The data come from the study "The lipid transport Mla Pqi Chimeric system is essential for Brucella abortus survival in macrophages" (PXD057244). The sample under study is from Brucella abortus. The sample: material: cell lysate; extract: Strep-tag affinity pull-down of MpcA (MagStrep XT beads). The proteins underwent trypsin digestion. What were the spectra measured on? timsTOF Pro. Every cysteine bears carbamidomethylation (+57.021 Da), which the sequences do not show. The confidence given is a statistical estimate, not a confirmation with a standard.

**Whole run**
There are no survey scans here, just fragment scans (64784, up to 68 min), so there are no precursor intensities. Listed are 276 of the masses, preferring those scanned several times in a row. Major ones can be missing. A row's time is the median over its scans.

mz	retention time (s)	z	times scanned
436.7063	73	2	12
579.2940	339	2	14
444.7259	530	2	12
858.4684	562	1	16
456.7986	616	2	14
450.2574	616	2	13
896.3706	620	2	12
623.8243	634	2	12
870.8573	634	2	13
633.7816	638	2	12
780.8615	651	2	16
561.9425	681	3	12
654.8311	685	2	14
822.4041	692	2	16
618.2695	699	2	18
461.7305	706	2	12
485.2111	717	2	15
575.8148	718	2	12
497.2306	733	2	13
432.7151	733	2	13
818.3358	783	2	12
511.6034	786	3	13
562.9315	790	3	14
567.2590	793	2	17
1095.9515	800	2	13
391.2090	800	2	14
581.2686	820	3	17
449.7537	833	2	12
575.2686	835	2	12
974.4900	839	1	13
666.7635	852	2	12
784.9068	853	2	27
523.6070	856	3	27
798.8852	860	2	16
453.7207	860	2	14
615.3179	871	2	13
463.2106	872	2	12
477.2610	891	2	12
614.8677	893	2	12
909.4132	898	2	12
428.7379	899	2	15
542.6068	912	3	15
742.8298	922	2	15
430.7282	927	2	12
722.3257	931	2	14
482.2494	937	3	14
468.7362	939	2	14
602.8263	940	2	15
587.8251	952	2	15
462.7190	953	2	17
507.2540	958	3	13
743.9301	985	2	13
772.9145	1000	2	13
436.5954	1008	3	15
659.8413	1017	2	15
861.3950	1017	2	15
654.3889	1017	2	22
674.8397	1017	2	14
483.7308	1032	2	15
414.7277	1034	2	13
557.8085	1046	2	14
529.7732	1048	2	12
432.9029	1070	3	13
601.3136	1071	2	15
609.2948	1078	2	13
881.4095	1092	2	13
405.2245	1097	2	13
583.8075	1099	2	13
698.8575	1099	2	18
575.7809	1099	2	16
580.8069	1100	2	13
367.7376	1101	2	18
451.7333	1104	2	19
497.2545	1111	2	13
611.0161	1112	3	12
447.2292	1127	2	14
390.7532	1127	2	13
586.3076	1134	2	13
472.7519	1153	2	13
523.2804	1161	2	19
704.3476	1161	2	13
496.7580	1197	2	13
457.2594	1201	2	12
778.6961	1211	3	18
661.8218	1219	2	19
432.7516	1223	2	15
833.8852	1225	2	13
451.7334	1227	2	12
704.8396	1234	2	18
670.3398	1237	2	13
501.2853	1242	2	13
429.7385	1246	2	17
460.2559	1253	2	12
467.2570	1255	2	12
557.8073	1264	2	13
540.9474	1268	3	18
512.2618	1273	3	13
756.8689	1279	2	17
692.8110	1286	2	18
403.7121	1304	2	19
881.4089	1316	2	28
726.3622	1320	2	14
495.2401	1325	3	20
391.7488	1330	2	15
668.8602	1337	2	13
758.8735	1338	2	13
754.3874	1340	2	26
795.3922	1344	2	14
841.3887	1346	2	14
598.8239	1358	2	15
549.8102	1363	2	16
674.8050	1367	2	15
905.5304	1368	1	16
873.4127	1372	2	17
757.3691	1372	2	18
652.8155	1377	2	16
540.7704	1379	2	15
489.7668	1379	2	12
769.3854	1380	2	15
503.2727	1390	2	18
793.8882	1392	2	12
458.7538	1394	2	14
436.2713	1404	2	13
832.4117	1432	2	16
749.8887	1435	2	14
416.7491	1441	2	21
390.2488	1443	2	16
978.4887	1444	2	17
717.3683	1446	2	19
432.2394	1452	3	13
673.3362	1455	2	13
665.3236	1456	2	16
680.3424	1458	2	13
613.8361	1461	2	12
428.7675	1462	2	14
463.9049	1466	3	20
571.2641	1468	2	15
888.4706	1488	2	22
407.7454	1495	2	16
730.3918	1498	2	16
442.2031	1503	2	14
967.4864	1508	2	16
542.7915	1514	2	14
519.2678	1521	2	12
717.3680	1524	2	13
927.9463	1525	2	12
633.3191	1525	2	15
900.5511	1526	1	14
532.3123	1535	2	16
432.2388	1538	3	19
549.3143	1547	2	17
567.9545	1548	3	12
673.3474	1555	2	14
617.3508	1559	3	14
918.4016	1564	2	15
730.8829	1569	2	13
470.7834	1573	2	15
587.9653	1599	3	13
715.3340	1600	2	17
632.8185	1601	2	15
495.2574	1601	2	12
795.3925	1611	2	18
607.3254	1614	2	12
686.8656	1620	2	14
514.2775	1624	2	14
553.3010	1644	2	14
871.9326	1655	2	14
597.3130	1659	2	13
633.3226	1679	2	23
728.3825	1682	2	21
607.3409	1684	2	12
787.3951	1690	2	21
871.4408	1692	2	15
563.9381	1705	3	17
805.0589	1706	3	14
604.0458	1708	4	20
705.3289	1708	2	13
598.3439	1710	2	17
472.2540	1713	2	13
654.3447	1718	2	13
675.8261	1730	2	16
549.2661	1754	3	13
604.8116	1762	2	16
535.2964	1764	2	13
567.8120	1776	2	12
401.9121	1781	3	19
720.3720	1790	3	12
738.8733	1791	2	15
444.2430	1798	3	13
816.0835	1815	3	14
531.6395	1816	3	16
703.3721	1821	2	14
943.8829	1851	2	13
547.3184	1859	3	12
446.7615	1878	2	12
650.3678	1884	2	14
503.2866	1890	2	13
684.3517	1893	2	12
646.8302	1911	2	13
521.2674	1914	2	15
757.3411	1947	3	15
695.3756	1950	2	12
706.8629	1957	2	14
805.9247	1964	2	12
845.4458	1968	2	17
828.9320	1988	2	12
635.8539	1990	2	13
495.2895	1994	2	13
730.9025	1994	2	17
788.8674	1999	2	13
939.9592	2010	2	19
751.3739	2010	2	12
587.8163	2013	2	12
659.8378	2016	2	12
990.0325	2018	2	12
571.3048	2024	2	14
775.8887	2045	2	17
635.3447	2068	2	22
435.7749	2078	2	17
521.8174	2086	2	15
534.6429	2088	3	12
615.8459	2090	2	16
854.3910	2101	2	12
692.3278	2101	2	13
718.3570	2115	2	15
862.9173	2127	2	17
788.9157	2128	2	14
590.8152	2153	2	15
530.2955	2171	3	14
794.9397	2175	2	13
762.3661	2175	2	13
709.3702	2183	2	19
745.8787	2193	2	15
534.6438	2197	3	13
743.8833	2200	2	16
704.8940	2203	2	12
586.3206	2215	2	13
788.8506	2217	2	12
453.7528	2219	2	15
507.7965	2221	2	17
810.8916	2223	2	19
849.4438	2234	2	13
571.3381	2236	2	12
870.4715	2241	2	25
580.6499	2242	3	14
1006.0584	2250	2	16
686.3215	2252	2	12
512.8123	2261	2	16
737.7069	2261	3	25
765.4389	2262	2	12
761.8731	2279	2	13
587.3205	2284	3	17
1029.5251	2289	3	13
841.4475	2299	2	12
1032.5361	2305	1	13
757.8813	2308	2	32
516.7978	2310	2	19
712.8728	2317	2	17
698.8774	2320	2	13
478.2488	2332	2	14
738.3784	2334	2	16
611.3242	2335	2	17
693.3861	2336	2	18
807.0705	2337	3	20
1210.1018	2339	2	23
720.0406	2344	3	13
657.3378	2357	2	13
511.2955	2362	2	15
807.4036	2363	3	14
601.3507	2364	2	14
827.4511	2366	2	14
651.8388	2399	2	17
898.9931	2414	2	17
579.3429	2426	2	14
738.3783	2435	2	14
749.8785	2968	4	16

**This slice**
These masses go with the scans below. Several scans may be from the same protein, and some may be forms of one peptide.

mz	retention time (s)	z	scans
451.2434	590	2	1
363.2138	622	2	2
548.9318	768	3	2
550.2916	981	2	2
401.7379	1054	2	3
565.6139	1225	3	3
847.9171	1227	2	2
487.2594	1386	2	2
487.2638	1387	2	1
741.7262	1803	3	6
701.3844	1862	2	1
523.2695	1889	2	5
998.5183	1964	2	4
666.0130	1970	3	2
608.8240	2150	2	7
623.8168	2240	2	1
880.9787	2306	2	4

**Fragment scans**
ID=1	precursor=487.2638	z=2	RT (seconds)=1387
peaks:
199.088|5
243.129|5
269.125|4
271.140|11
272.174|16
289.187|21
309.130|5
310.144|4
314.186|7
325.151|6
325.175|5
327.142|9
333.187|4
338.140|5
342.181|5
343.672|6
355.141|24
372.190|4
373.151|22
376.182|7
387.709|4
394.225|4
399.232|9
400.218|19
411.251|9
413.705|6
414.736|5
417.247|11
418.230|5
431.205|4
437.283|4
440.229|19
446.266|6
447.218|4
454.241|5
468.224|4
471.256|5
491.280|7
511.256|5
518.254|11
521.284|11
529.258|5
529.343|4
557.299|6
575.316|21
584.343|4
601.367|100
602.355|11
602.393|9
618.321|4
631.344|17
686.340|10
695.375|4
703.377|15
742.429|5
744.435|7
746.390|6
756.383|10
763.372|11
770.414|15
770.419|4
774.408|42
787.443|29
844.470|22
Suggested sequence: EGWIAQAAK
Conf.: highly likely
Assigned peaks: {"271.140": "internal AQA", "289.187": "y3", "355.141": "b3-H2O", "373.151": "b3", "394.225": "y7++", "399.232": "y4-H2O", "400.218": "y4-NH3", "417.247": "y4", "468.224": "b4-H2O", "471.256": "y5-NH3", "584.343": "y6-NH3", "601.367": "y6", "770.419": "y7-NH3", "787.443": "y7", "844.470": "y8"}
Likely interfering peptide: SLAQEIASR [z=2] - y3 333.187, b5 529.258, y5 575.316, y6 703.377, y7 774.408

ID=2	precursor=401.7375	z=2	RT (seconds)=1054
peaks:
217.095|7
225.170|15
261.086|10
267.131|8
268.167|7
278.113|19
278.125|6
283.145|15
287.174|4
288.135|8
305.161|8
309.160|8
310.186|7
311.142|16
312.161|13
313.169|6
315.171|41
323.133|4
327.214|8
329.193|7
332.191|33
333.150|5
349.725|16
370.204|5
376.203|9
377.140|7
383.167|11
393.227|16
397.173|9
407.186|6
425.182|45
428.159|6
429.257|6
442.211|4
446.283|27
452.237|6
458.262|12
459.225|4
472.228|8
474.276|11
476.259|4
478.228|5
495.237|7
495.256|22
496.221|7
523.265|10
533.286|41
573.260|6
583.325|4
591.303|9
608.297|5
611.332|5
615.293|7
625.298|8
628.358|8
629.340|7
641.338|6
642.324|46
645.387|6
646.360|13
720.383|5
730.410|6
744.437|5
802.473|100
Suggested sequence: RIGFPGR
Conf.: almost certain
Assigned peaks: {"310.186": "b3-NH3", "312.161": "y3-NH3", "315.171": "y6-NH3++", "327.214": "b3", "329.193": "y3", "393.227": "p-NH3++", "474.276": "b4", "476.259": "y4", "533.286": "y5", "611.332": "b6-NH3", "628.358": "b6", "629.340": "y6-NH3", "646.360": "y6", "802.473": "p"}

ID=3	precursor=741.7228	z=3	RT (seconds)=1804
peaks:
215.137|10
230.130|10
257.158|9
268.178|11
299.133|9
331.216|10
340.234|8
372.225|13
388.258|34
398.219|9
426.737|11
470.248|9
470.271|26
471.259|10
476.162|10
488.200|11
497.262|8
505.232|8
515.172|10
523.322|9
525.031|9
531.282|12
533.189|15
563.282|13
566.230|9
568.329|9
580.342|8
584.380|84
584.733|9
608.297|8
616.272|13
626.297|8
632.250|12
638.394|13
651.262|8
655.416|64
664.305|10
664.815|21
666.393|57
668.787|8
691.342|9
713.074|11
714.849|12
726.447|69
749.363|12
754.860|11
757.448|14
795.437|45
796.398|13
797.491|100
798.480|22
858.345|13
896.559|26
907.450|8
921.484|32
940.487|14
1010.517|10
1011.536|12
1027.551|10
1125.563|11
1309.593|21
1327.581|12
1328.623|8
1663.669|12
Suggested sequence: ARIEPVEGSADSDVAAAPVLQK
Conf.: almost certain
Assigned peaks: {"388.258": "y3", "398.219": "b7++", "426.737": "b8++", "470.248": "b9++", "470.271": "b4", "497.262": "b10-NH3++", "563.282": "b11++", "584.380": "y5", "638.394": "y6-NH3", "655.416": "y6", "664.305": "b13++", "666.393": "b6", "726.447": "y7", "749.363": "b15++", "795.437": "b7", "797.491": "y8", "896.559": "y9", "921.484": "b9-H2O", "1010.517": "b10", "1125.563": "b11", "1309.593": "b13-H2O"}

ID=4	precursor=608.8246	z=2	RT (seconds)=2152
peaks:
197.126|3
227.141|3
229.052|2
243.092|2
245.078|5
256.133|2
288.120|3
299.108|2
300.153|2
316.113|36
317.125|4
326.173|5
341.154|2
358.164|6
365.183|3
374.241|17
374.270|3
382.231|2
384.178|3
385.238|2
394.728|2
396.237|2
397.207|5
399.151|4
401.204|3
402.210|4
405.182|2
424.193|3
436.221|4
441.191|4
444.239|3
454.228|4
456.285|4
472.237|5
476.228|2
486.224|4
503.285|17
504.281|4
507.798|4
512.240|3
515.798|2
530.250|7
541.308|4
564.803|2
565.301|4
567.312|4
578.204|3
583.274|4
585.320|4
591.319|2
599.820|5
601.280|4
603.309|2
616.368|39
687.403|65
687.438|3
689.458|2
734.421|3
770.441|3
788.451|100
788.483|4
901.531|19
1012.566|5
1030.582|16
Suggested sequence: ADELTAIEGIGK
Conf.: almost certain
Assigned peaks: {"245.078": "internal DE", "288.120": "a3", "300.153": "internal IEG", "316.113": "b3", "358.164": "internal DEL", "374.241": "y4", "394.728": "y8++", "503.285": "y5", "512.240": "b5-H2O", "515.798": "y10++", "530.250": "b5", "564.803": "y11-NH3++", "583.274": "b6-H2O", "599.820": "p-H2O++", "601.280": "b6", "616.368": "y6", "687.403": "y7", "770.441": "y8-H2O", "788.451": "y8", "901.531": "y9", "1012.566": "y10-H2O", "1030.582": "y10"}

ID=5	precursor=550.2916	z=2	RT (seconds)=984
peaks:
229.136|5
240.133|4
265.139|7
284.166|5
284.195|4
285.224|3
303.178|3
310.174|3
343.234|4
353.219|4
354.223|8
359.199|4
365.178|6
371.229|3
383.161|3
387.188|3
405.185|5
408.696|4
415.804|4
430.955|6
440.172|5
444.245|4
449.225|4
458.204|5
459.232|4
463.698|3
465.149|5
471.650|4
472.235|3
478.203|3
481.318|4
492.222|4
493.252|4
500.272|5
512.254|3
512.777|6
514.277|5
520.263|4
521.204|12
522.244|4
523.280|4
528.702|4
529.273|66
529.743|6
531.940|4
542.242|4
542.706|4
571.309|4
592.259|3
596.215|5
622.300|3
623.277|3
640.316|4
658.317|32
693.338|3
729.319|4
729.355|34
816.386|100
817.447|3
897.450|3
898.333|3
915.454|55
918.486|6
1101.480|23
Suggested sequence: ALVSAEPEQR
Conf.: almost certain
Assigned peaks: {"284.195": "b3", "303.178": "y2", "343.234": "a4", "353.219": "b4-H2O", "365.178": "y6++", "371.229": "b4", "387.188": "internal VSAE", "408.696": "y7++", "449.225": "y8-H2O++", "529.273": "y4", "571.309": "b6", "658.317": "y5", "729.355": "y6", "816.386": "y7", "897.450": "y8-H2O", "915.454": "y8"}

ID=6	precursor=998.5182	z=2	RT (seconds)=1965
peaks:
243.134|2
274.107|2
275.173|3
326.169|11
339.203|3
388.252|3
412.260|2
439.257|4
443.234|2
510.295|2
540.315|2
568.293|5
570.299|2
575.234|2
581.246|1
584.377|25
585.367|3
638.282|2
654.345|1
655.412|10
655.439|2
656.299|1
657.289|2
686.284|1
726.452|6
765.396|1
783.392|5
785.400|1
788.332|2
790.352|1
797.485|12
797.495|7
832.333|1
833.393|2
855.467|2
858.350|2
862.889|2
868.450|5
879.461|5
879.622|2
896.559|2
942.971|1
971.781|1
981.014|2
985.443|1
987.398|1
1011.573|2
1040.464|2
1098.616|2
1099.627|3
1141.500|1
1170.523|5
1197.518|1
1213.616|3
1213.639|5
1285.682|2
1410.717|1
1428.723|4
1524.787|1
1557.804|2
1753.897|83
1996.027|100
Compared with scan 3, the neutral mass is about 227.12 Da lighter. Shared peaks include scan 3's y3, y5, y6, y7, y8 and y9. Moved by the same mass: scan 3's b6 to 439.257 (b4 here), b10 to 783.392 (b8 here).
Suggested sequence: IEPVEGSADSDVAAAPVLQK
Conf.: almost certain
Assigned peaks: {"243.134": "b2", "275.173": "y2", "326.169": "internal EPV", "339.203": "internal AAPV", "388.252": "y3", "439.257": "b4", "568.293": "b5", "584.377": "y5", "655.412": "y6", "726.452": "y7", "783.392": "b8", "797.485": "y8", "868.450": "y18-H2O++", "896.559": "y9", "985.443": "b10", "1011.573": "y10", "1098.616": "y11", "1213.639": "y12", "1410.717": "y15-H2O", "1428.723": "y15", "1557.804": "y16", "1753.897": "y18", "1996.027": "p"}

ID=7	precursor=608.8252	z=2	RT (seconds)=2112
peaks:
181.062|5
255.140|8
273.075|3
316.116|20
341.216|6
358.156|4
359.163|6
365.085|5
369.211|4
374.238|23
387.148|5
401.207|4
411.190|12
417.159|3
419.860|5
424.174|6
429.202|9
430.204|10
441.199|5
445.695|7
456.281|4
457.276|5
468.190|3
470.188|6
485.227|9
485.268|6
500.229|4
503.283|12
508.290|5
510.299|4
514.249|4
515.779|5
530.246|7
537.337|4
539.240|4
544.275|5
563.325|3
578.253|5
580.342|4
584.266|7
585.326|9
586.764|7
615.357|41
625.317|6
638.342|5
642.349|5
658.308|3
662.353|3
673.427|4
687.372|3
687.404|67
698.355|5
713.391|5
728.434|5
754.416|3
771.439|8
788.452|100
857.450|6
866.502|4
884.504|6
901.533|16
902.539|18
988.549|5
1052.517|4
Same precursor as scan 4. Recurring here: that scan's b3, b5, y4, y5, y7, y8 and y9.
Suggested sequence: ADELTAIEGIGK
Conf.: highly likely
Assigned peaks: {"316.116": "b3", "374.238": "y4", "411.190": "b4-H2O", "429.202": "b4", "485.268": "y5-H2O", "503.283": "y5", "530.246": "b5", "687.404": "y7", "788.452": "y8", "884.504": "y9-NH3", "901.533": "y9", "902.539": "y9 isotope", "1052.517": "b11-H2O"}

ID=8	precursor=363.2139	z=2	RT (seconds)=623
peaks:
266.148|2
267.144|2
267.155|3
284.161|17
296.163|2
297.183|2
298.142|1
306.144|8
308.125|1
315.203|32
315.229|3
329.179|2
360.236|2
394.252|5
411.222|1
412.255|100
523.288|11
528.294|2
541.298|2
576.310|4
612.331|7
Suggested sequence: LAEPPAK
Conf.: almost certain
Assigned peaks: {"266.148": "internal PPA", "296.163": "b3-H2O", "298.142": "internal AEP", "315.203": "y3", "411.222": "b4", "412.255": "y4", "523.288": "y5-H2O", "541.298": "y5", "612.331": "y6"}

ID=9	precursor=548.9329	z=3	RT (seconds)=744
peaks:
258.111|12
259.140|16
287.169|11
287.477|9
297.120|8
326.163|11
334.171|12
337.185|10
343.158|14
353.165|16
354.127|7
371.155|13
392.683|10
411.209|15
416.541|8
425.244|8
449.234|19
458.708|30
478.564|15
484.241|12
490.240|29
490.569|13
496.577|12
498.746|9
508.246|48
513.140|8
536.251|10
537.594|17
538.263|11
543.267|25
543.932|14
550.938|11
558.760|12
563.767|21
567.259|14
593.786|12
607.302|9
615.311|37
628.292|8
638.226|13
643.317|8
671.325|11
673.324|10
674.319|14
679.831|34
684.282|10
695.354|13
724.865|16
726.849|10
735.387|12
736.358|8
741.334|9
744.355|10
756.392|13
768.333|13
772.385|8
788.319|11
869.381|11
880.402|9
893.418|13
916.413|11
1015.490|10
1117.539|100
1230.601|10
Suggested sequence: unknown

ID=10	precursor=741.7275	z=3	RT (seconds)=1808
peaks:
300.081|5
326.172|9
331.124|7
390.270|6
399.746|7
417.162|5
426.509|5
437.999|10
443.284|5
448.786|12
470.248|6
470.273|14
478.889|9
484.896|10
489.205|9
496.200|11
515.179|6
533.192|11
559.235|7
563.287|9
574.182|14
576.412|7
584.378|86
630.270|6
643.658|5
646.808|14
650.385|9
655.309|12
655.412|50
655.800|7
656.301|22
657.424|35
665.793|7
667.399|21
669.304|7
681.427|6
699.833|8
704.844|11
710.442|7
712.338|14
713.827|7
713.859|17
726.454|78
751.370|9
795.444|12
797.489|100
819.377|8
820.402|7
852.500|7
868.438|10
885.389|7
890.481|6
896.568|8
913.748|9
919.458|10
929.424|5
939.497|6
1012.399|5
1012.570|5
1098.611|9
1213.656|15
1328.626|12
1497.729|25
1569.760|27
Same precursor as scan 3 and at about the same time. Shared peaks include scan 3's b7, b9++, b11++, y5, y6, y7, y8 and y9.
Suggested sequence: ARIEPVEGSADSDVAAAPVLQK
Conf.: highly likely
Assigned peaks: {"326.172": "internal EPV", "331.124": "internal GSAD", "417.162": "internal DSDV", "448.786": "y9++", "470.248": "b9++", "470.273": "b4", "563.287": "b11++", "584.378": "y5", "655.309": "b13-H2O++", "655.412": "y6", "655.800": "b13-NH3++", "704.844": "b14-H2O++", "726.454": "y7", "795.444": "b7", "797.489": "y8", "820.402": "b17++", "868.438": "y18-H2O++", "896.568": "y9", "939.497": "b9", "1098.611": "y11", "1213.656": "y12", "1497.729": "b15"}

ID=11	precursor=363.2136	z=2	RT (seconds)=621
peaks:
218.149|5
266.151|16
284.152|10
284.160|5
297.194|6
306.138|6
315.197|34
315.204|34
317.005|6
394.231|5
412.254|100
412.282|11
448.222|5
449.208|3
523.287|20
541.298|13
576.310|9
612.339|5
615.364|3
The same precursor as scan 8 and at about the same time. The peaks in common include scan 8's y3, y4, y5 and y6.
Suggested sequence: LAEPPAK
Conf.: almost certain
Assigned peaks: {"218.149": "y2", "266.151": "internal PPA", "297.194": "y3-H2O", "315.204": "y3", "412.254": "y4", "523.287": "y5-H2O", "541.298": "y5", "612.339": "y6"}

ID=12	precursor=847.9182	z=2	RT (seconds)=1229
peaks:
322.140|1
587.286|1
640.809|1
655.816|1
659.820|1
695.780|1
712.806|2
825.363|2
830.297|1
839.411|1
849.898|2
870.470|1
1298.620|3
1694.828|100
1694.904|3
Suggested sequence: VPAETPDDAGRPQWR
Conf.: about even
Assigned peaks: {"640.809": "y11-H2O++", "825.363": "b8", "839.411": "p-NH3++", "870.470": "y7", "1298.620": "y11", "1694.828": "p"}

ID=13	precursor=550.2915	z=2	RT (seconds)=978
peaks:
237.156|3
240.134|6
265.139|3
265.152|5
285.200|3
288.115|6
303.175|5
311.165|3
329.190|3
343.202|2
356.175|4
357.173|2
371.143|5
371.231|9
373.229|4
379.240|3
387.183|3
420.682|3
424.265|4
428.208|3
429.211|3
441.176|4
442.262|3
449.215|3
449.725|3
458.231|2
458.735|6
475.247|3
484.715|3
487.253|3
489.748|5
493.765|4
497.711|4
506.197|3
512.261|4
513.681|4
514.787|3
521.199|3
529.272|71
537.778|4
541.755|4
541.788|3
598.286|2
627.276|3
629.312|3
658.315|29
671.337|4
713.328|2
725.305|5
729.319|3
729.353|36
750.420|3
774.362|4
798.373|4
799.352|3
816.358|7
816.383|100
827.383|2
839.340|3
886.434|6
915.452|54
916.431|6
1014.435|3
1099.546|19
Same precursor as scan 5 and at about the same time. Shared peaks include scan 5's b4, y2, y4, y5, y6, y7 and y8.
Suggested sequence: ALVSAEPEQR
Conf.: almost certain
Assigned peaks: {"303.175": "y2", "356.175": "y6-H2O++", "371.231": "b4", "442.262": "b5", "458.231": "y8++", "529.272": "y4", "658.315": "y5", "729.353": "y6", "798.373": "y7-H2O", "799.352": "y7-NH3", "816.383": "y7", "915.452": "y8"}

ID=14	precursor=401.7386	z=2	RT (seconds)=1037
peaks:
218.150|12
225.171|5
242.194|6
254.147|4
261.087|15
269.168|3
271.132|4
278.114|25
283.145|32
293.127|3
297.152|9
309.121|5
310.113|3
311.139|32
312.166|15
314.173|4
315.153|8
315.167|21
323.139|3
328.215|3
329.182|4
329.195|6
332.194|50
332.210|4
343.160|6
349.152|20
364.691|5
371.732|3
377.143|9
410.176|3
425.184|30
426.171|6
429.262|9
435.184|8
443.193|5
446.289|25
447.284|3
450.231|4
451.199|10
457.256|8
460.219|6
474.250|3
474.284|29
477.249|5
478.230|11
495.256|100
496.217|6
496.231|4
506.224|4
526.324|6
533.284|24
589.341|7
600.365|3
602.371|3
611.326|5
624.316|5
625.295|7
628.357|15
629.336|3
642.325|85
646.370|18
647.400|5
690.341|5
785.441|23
The same precursor as scan 2 and at about the same time. Shared peaks include that scan's b4, b6, y3, y5 and y6.
Suggested sequence: RIGFPGR
Conf.: highly likely
Assigned peaks: {"242.194": "a2", "312.166": "y3-NH3", "329.195": "y3", "446.289": "a4", "457.256": "b4-NH3", "474.284": "b4", "533.284": "y5", "600.365": "a6", "611.326": "b6-NH3", "628.357": "b6", "629.336": "y6-NH3", "646.370": "y6"}

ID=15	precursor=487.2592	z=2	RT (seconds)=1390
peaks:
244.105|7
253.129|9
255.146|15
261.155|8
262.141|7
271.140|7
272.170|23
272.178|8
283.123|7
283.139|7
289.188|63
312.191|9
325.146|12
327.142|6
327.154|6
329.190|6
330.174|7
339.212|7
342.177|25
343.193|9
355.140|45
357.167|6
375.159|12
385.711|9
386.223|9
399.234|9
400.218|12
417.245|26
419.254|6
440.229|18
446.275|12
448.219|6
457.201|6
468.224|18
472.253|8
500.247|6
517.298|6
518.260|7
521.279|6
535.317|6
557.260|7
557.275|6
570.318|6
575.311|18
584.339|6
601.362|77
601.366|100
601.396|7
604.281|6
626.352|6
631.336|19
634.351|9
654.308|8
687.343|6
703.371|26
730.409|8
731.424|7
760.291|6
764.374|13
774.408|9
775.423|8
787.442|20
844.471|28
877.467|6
Same precursor as scan 1 and at about the same time. Recurring here: scan 1's y3, y4, y6, y7 and y8.
Suggested sequence: EGWIAQAAK
Conf.: almost certain
Assigned peaks: {"271.140": "internal AQA", "289.188": "y3", "342.177": "internal AQAA", "355.140": "b3-H2O", "385.711": "y7-NH3++", "399.234": "y4-H2O", "400.218": "y4-NH3", "417.245": "y4", "468.224": "b4-H2O", "557.275": "b5", "584.339": "y6-NH3", "601.366": "y6", "787.442": "y7", "844.471": "y8"}
Likely interfering peptide: SLAQEIASR [z=2] - y4 446.275, y5 575.311, y6 703.371, y7 774.408

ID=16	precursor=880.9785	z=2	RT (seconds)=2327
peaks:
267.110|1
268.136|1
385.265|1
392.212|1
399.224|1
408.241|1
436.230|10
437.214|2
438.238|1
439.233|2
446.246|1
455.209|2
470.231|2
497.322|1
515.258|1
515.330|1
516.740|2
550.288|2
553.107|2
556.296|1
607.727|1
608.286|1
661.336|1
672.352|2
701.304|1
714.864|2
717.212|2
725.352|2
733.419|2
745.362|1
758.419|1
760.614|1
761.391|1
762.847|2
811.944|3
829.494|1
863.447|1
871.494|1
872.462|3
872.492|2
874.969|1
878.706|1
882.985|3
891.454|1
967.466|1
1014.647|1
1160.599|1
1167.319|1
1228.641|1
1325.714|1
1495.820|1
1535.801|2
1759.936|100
Suggested sequence: no reliable match

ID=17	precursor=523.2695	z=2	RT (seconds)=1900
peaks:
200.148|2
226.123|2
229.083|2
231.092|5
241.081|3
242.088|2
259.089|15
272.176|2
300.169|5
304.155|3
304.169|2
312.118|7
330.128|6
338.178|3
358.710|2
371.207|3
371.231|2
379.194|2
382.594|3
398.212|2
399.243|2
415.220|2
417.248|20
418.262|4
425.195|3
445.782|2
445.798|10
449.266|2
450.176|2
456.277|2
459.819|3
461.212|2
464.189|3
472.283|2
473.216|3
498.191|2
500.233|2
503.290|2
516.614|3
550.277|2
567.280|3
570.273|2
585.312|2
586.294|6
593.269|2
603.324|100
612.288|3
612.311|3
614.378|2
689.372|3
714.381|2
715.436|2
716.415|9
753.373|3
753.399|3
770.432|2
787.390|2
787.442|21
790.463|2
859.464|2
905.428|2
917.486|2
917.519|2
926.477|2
Suggested sequence: EEAIWIER
Conf.: almost certain
Assigned peaks: {"241.081": "b2-H2O", "259.089": "b2", "272.176": "internal IW-CO", "300.169": "internal IW", "312.118": "b3-H2O", "330.128": "b3", "358.710": "y5++", "371.207": "internal AIW", "417.248": "y3", "425.195": "b4-H2O", "585.312": "y4-H2O", "586.294": "y4-NH3", "603.324": "y4", "716.415": "y5", "770.432": "y6-NH3", "787.442": "y6"}

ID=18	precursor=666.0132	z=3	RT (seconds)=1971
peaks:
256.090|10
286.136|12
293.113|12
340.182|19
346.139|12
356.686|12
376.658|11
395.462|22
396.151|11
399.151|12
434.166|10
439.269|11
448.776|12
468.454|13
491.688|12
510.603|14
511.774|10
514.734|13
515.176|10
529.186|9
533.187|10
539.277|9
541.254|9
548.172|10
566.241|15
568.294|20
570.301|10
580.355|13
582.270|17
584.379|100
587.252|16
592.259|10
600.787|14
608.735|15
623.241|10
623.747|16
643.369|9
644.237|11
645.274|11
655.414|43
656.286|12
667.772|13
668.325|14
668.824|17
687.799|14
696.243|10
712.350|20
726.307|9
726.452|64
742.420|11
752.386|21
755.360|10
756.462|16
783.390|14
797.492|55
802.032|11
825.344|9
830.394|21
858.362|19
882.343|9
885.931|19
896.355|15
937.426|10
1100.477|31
Same neutral mass as scan 6, at another charge and at about the same time. The peaks in common include that scan's b5, b8, y5, y6, y7 and y8.
Suggested sequence: IEPVEGSADSDVAAAPVLQK
Conf.: highly likely
Assigned peaks: {"340.182": "b3", "448.776": "y9++", "568.294": "b5", "584.379": "y5", "655.414": "y6", "712.350": "b7", "726.452": "y7", "783.390": "b8", "797.492": "y8", "1100.477": "b11"}

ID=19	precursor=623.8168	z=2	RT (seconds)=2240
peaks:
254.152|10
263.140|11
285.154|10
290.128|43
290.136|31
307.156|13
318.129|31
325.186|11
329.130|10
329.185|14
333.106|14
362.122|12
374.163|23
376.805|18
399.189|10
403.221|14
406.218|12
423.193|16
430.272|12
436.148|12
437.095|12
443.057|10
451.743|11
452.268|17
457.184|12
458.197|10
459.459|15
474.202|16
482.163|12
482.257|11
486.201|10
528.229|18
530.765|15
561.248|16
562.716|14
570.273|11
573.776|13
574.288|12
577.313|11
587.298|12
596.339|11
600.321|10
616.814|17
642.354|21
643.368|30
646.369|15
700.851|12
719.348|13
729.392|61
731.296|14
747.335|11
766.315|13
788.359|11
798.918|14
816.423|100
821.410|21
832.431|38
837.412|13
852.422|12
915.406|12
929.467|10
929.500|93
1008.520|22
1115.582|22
Suggested sequence: MWLSSPDIAAR
Conf.: almost certain
Assigned peaks: {"290.136": "a2", "318.129": "b2", "403.221": "a3", "430.272": "y4", "642.354": "y6", "729.392": "y7", "816.423": "y8", "929.500": "y9", "1115.582": "y10"}

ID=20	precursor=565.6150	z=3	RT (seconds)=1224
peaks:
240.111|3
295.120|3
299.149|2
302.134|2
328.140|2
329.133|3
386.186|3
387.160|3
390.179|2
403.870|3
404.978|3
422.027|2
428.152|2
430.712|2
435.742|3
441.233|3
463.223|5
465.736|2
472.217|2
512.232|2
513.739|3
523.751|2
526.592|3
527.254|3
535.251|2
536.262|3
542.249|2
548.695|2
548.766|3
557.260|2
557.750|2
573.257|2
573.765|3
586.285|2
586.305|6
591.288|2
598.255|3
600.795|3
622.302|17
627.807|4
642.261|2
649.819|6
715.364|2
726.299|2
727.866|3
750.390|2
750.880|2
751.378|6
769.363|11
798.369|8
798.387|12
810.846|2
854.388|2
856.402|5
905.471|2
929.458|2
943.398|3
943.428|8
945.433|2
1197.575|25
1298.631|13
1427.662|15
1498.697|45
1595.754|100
Suggested sequence: VPAETPDDAGRPQWR
Conf.: almost certain
Assigned peaks: {"302.134": "internal AET", "435.742": "y7++", "542.249": "y9-NH3++", "586.305": "y4", "649.819": "y11++", "798.387": "y14++", "1197.575": "y10", "1298.631": "y11", "1427.662": "y12", "1498.697": "y13", "1595.754": "y14"}
Likely interfering peptide: STSSFSCLSR [z=2] - y5 622.302, y6 769.363, y7 856.402, y8 943.428

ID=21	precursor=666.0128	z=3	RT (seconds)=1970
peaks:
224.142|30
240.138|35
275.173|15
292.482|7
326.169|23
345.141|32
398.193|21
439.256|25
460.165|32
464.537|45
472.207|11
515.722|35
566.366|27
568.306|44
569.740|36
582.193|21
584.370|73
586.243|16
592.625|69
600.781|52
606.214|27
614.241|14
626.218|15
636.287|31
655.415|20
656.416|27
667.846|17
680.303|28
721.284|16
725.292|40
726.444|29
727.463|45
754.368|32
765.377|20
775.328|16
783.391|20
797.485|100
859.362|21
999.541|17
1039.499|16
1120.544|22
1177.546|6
The same precursor as scan 18 and at about the same time. The peaks in common include that scan's b5, b8, y5, y6, y7 and y8.
Suggested sequence: IEPVEGSADSDVAAAPVLQK
Conf.: highly likely
Assigned peaks: {"275.173": "y2", "326.169": "internal EPV", "345.141": "internal EGSA", "439.256": "b4", "568.306": "b5", "584.370": "y5", "655.415": "y6", "726.444": "y7", "765.377": "b8-H2O", "783.391": "b8", "797.485": "y8"}

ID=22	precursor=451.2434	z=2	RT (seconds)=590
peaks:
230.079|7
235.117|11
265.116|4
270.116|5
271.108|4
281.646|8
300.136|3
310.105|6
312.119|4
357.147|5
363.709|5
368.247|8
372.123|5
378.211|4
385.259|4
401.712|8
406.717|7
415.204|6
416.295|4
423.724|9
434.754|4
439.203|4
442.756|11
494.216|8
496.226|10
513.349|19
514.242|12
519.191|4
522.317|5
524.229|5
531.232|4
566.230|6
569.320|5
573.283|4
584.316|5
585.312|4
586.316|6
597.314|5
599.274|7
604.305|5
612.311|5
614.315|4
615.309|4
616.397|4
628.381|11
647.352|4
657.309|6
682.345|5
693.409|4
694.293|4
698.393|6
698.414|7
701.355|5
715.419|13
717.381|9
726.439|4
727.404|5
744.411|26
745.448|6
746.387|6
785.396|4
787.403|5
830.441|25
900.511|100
Suggested sequence: ADSDPLKR
Conf.: almost certain
Assigned peaks: {"406.717": "y7-H2O++", "416.295": "y3", "513.349": "y4", "599.274": "b6", "628.381": "y5", "698.393": "y6-NH3", "715.419": "y6", "830.441": "y7"}

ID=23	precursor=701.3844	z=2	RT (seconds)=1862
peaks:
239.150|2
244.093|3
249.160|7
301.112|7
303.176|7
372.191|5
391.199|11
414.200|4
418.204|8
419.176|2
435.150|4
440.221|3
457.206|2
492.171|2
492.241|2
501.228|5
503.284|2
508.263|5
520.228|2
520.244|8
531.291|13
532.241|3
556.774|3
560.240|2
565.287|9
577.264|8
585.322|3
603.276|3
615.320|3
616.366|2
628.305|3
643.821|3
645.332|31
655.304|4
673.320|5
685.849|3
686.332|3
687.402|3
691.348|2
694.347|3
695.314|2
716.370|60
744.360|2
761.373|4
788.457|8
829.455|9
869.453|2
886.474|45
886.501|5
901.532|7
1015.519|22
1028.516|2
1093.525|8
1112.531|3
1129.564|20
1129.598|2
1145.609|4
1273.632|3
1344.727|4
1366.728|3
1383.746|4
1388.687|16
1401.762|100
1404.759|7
Relative to scan 7, this peptide measures about 185.12 Da heavier. Shared peaks include that scan's y5, y7, y8 and y9. Moved by the same mass: scan 7's b3 to 501.228 (b5 here).
Suggested sequence: GKADELTAIEGIGK
Conf.: highly likely
Assigned peaks: {"239.150": "b3-H2O", "372.191": "b4", "501.228": "b5", "503.284": "y5", "616.366": "y6", "687.402": "y7", "788.457": "y8", "901.532": "y9", "1028.516": "b10", "1145.609": "y11", "1344.727": "y13", "1401.762": "p"}

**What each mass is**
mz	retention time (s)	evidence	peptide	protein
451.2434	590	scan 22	ADSDPLKR	Conserved domain protein (Q57E99)
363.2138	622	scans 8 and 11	LAEPPAK	Conserved domain protein (Q57E99)
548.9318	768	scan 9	no label	-
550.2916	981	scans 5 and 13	ALVSAEPEQR	NAD-dependent epimerase/dehydratase domain-containing protein (Q579U7)
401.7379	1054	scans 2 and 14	RIGFPGR	Conserved domain protein (Q57E99)
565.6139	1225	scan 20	VPAETPDDAGRPQWR	Conserved domain protein (Q57E99)
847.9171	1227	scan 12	VPAETPDDAGRPQWR (uncertain)	Conserved domain protein (Q57E99), if the peptide is right
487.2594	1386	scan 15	EGWIAQAAK	Conserved domain protein (Q57E99)
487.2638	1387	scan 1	EGWIAQAAK	Conserved domain protein (Q57E99)
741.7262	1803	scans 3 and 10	ARIEPVEGSADSDVAAAPVLQK	Conserved domain protein (Q57E99)
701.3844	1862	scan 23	GKADELTAIEGIGK	Conserved domain protein (Q57E99)
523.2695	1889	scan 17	EEAIWIER	Conserved domain protein (Q57E99)
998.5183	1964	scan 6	IEPVEGSADSDVAAAPVLQK	Conserved domain protein (Q57E99)
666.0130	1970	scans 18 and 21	IEPVEGSADSDVAAAPVLQK	Conserved domain protein (Q57E99)
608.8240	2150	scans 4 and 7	ADELTAIEGIGK	Conserved domain protein (Q57E99)
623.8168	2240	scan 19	MWLSSPDIAAR	NAD-dependent epimerase/dehydratase domain-containing protein (Q579U7)
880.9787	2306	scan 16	no label	-

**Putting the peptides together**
- Scans 1, 2, 3, 4, 6, 7, 8, 10, 11, 14, 15, 17, 18, 20, 21, 22 and 23: 10 peptides of Conserved domain protein (BruAb1_0660, Q57E99). These scans cover residues 71-78, 85-121, 127-140, 163-177 and 181-196 of its 224 residues. Scan 12 may belong here too.
- Scans 5, 13 and 19: 2 peptides of NAD-dependent epimerase/dehydratase domain-containing protein (BruAb2_0141, Q579U7). These scans cover residues 214-224 and 269-278 of its 321 residues.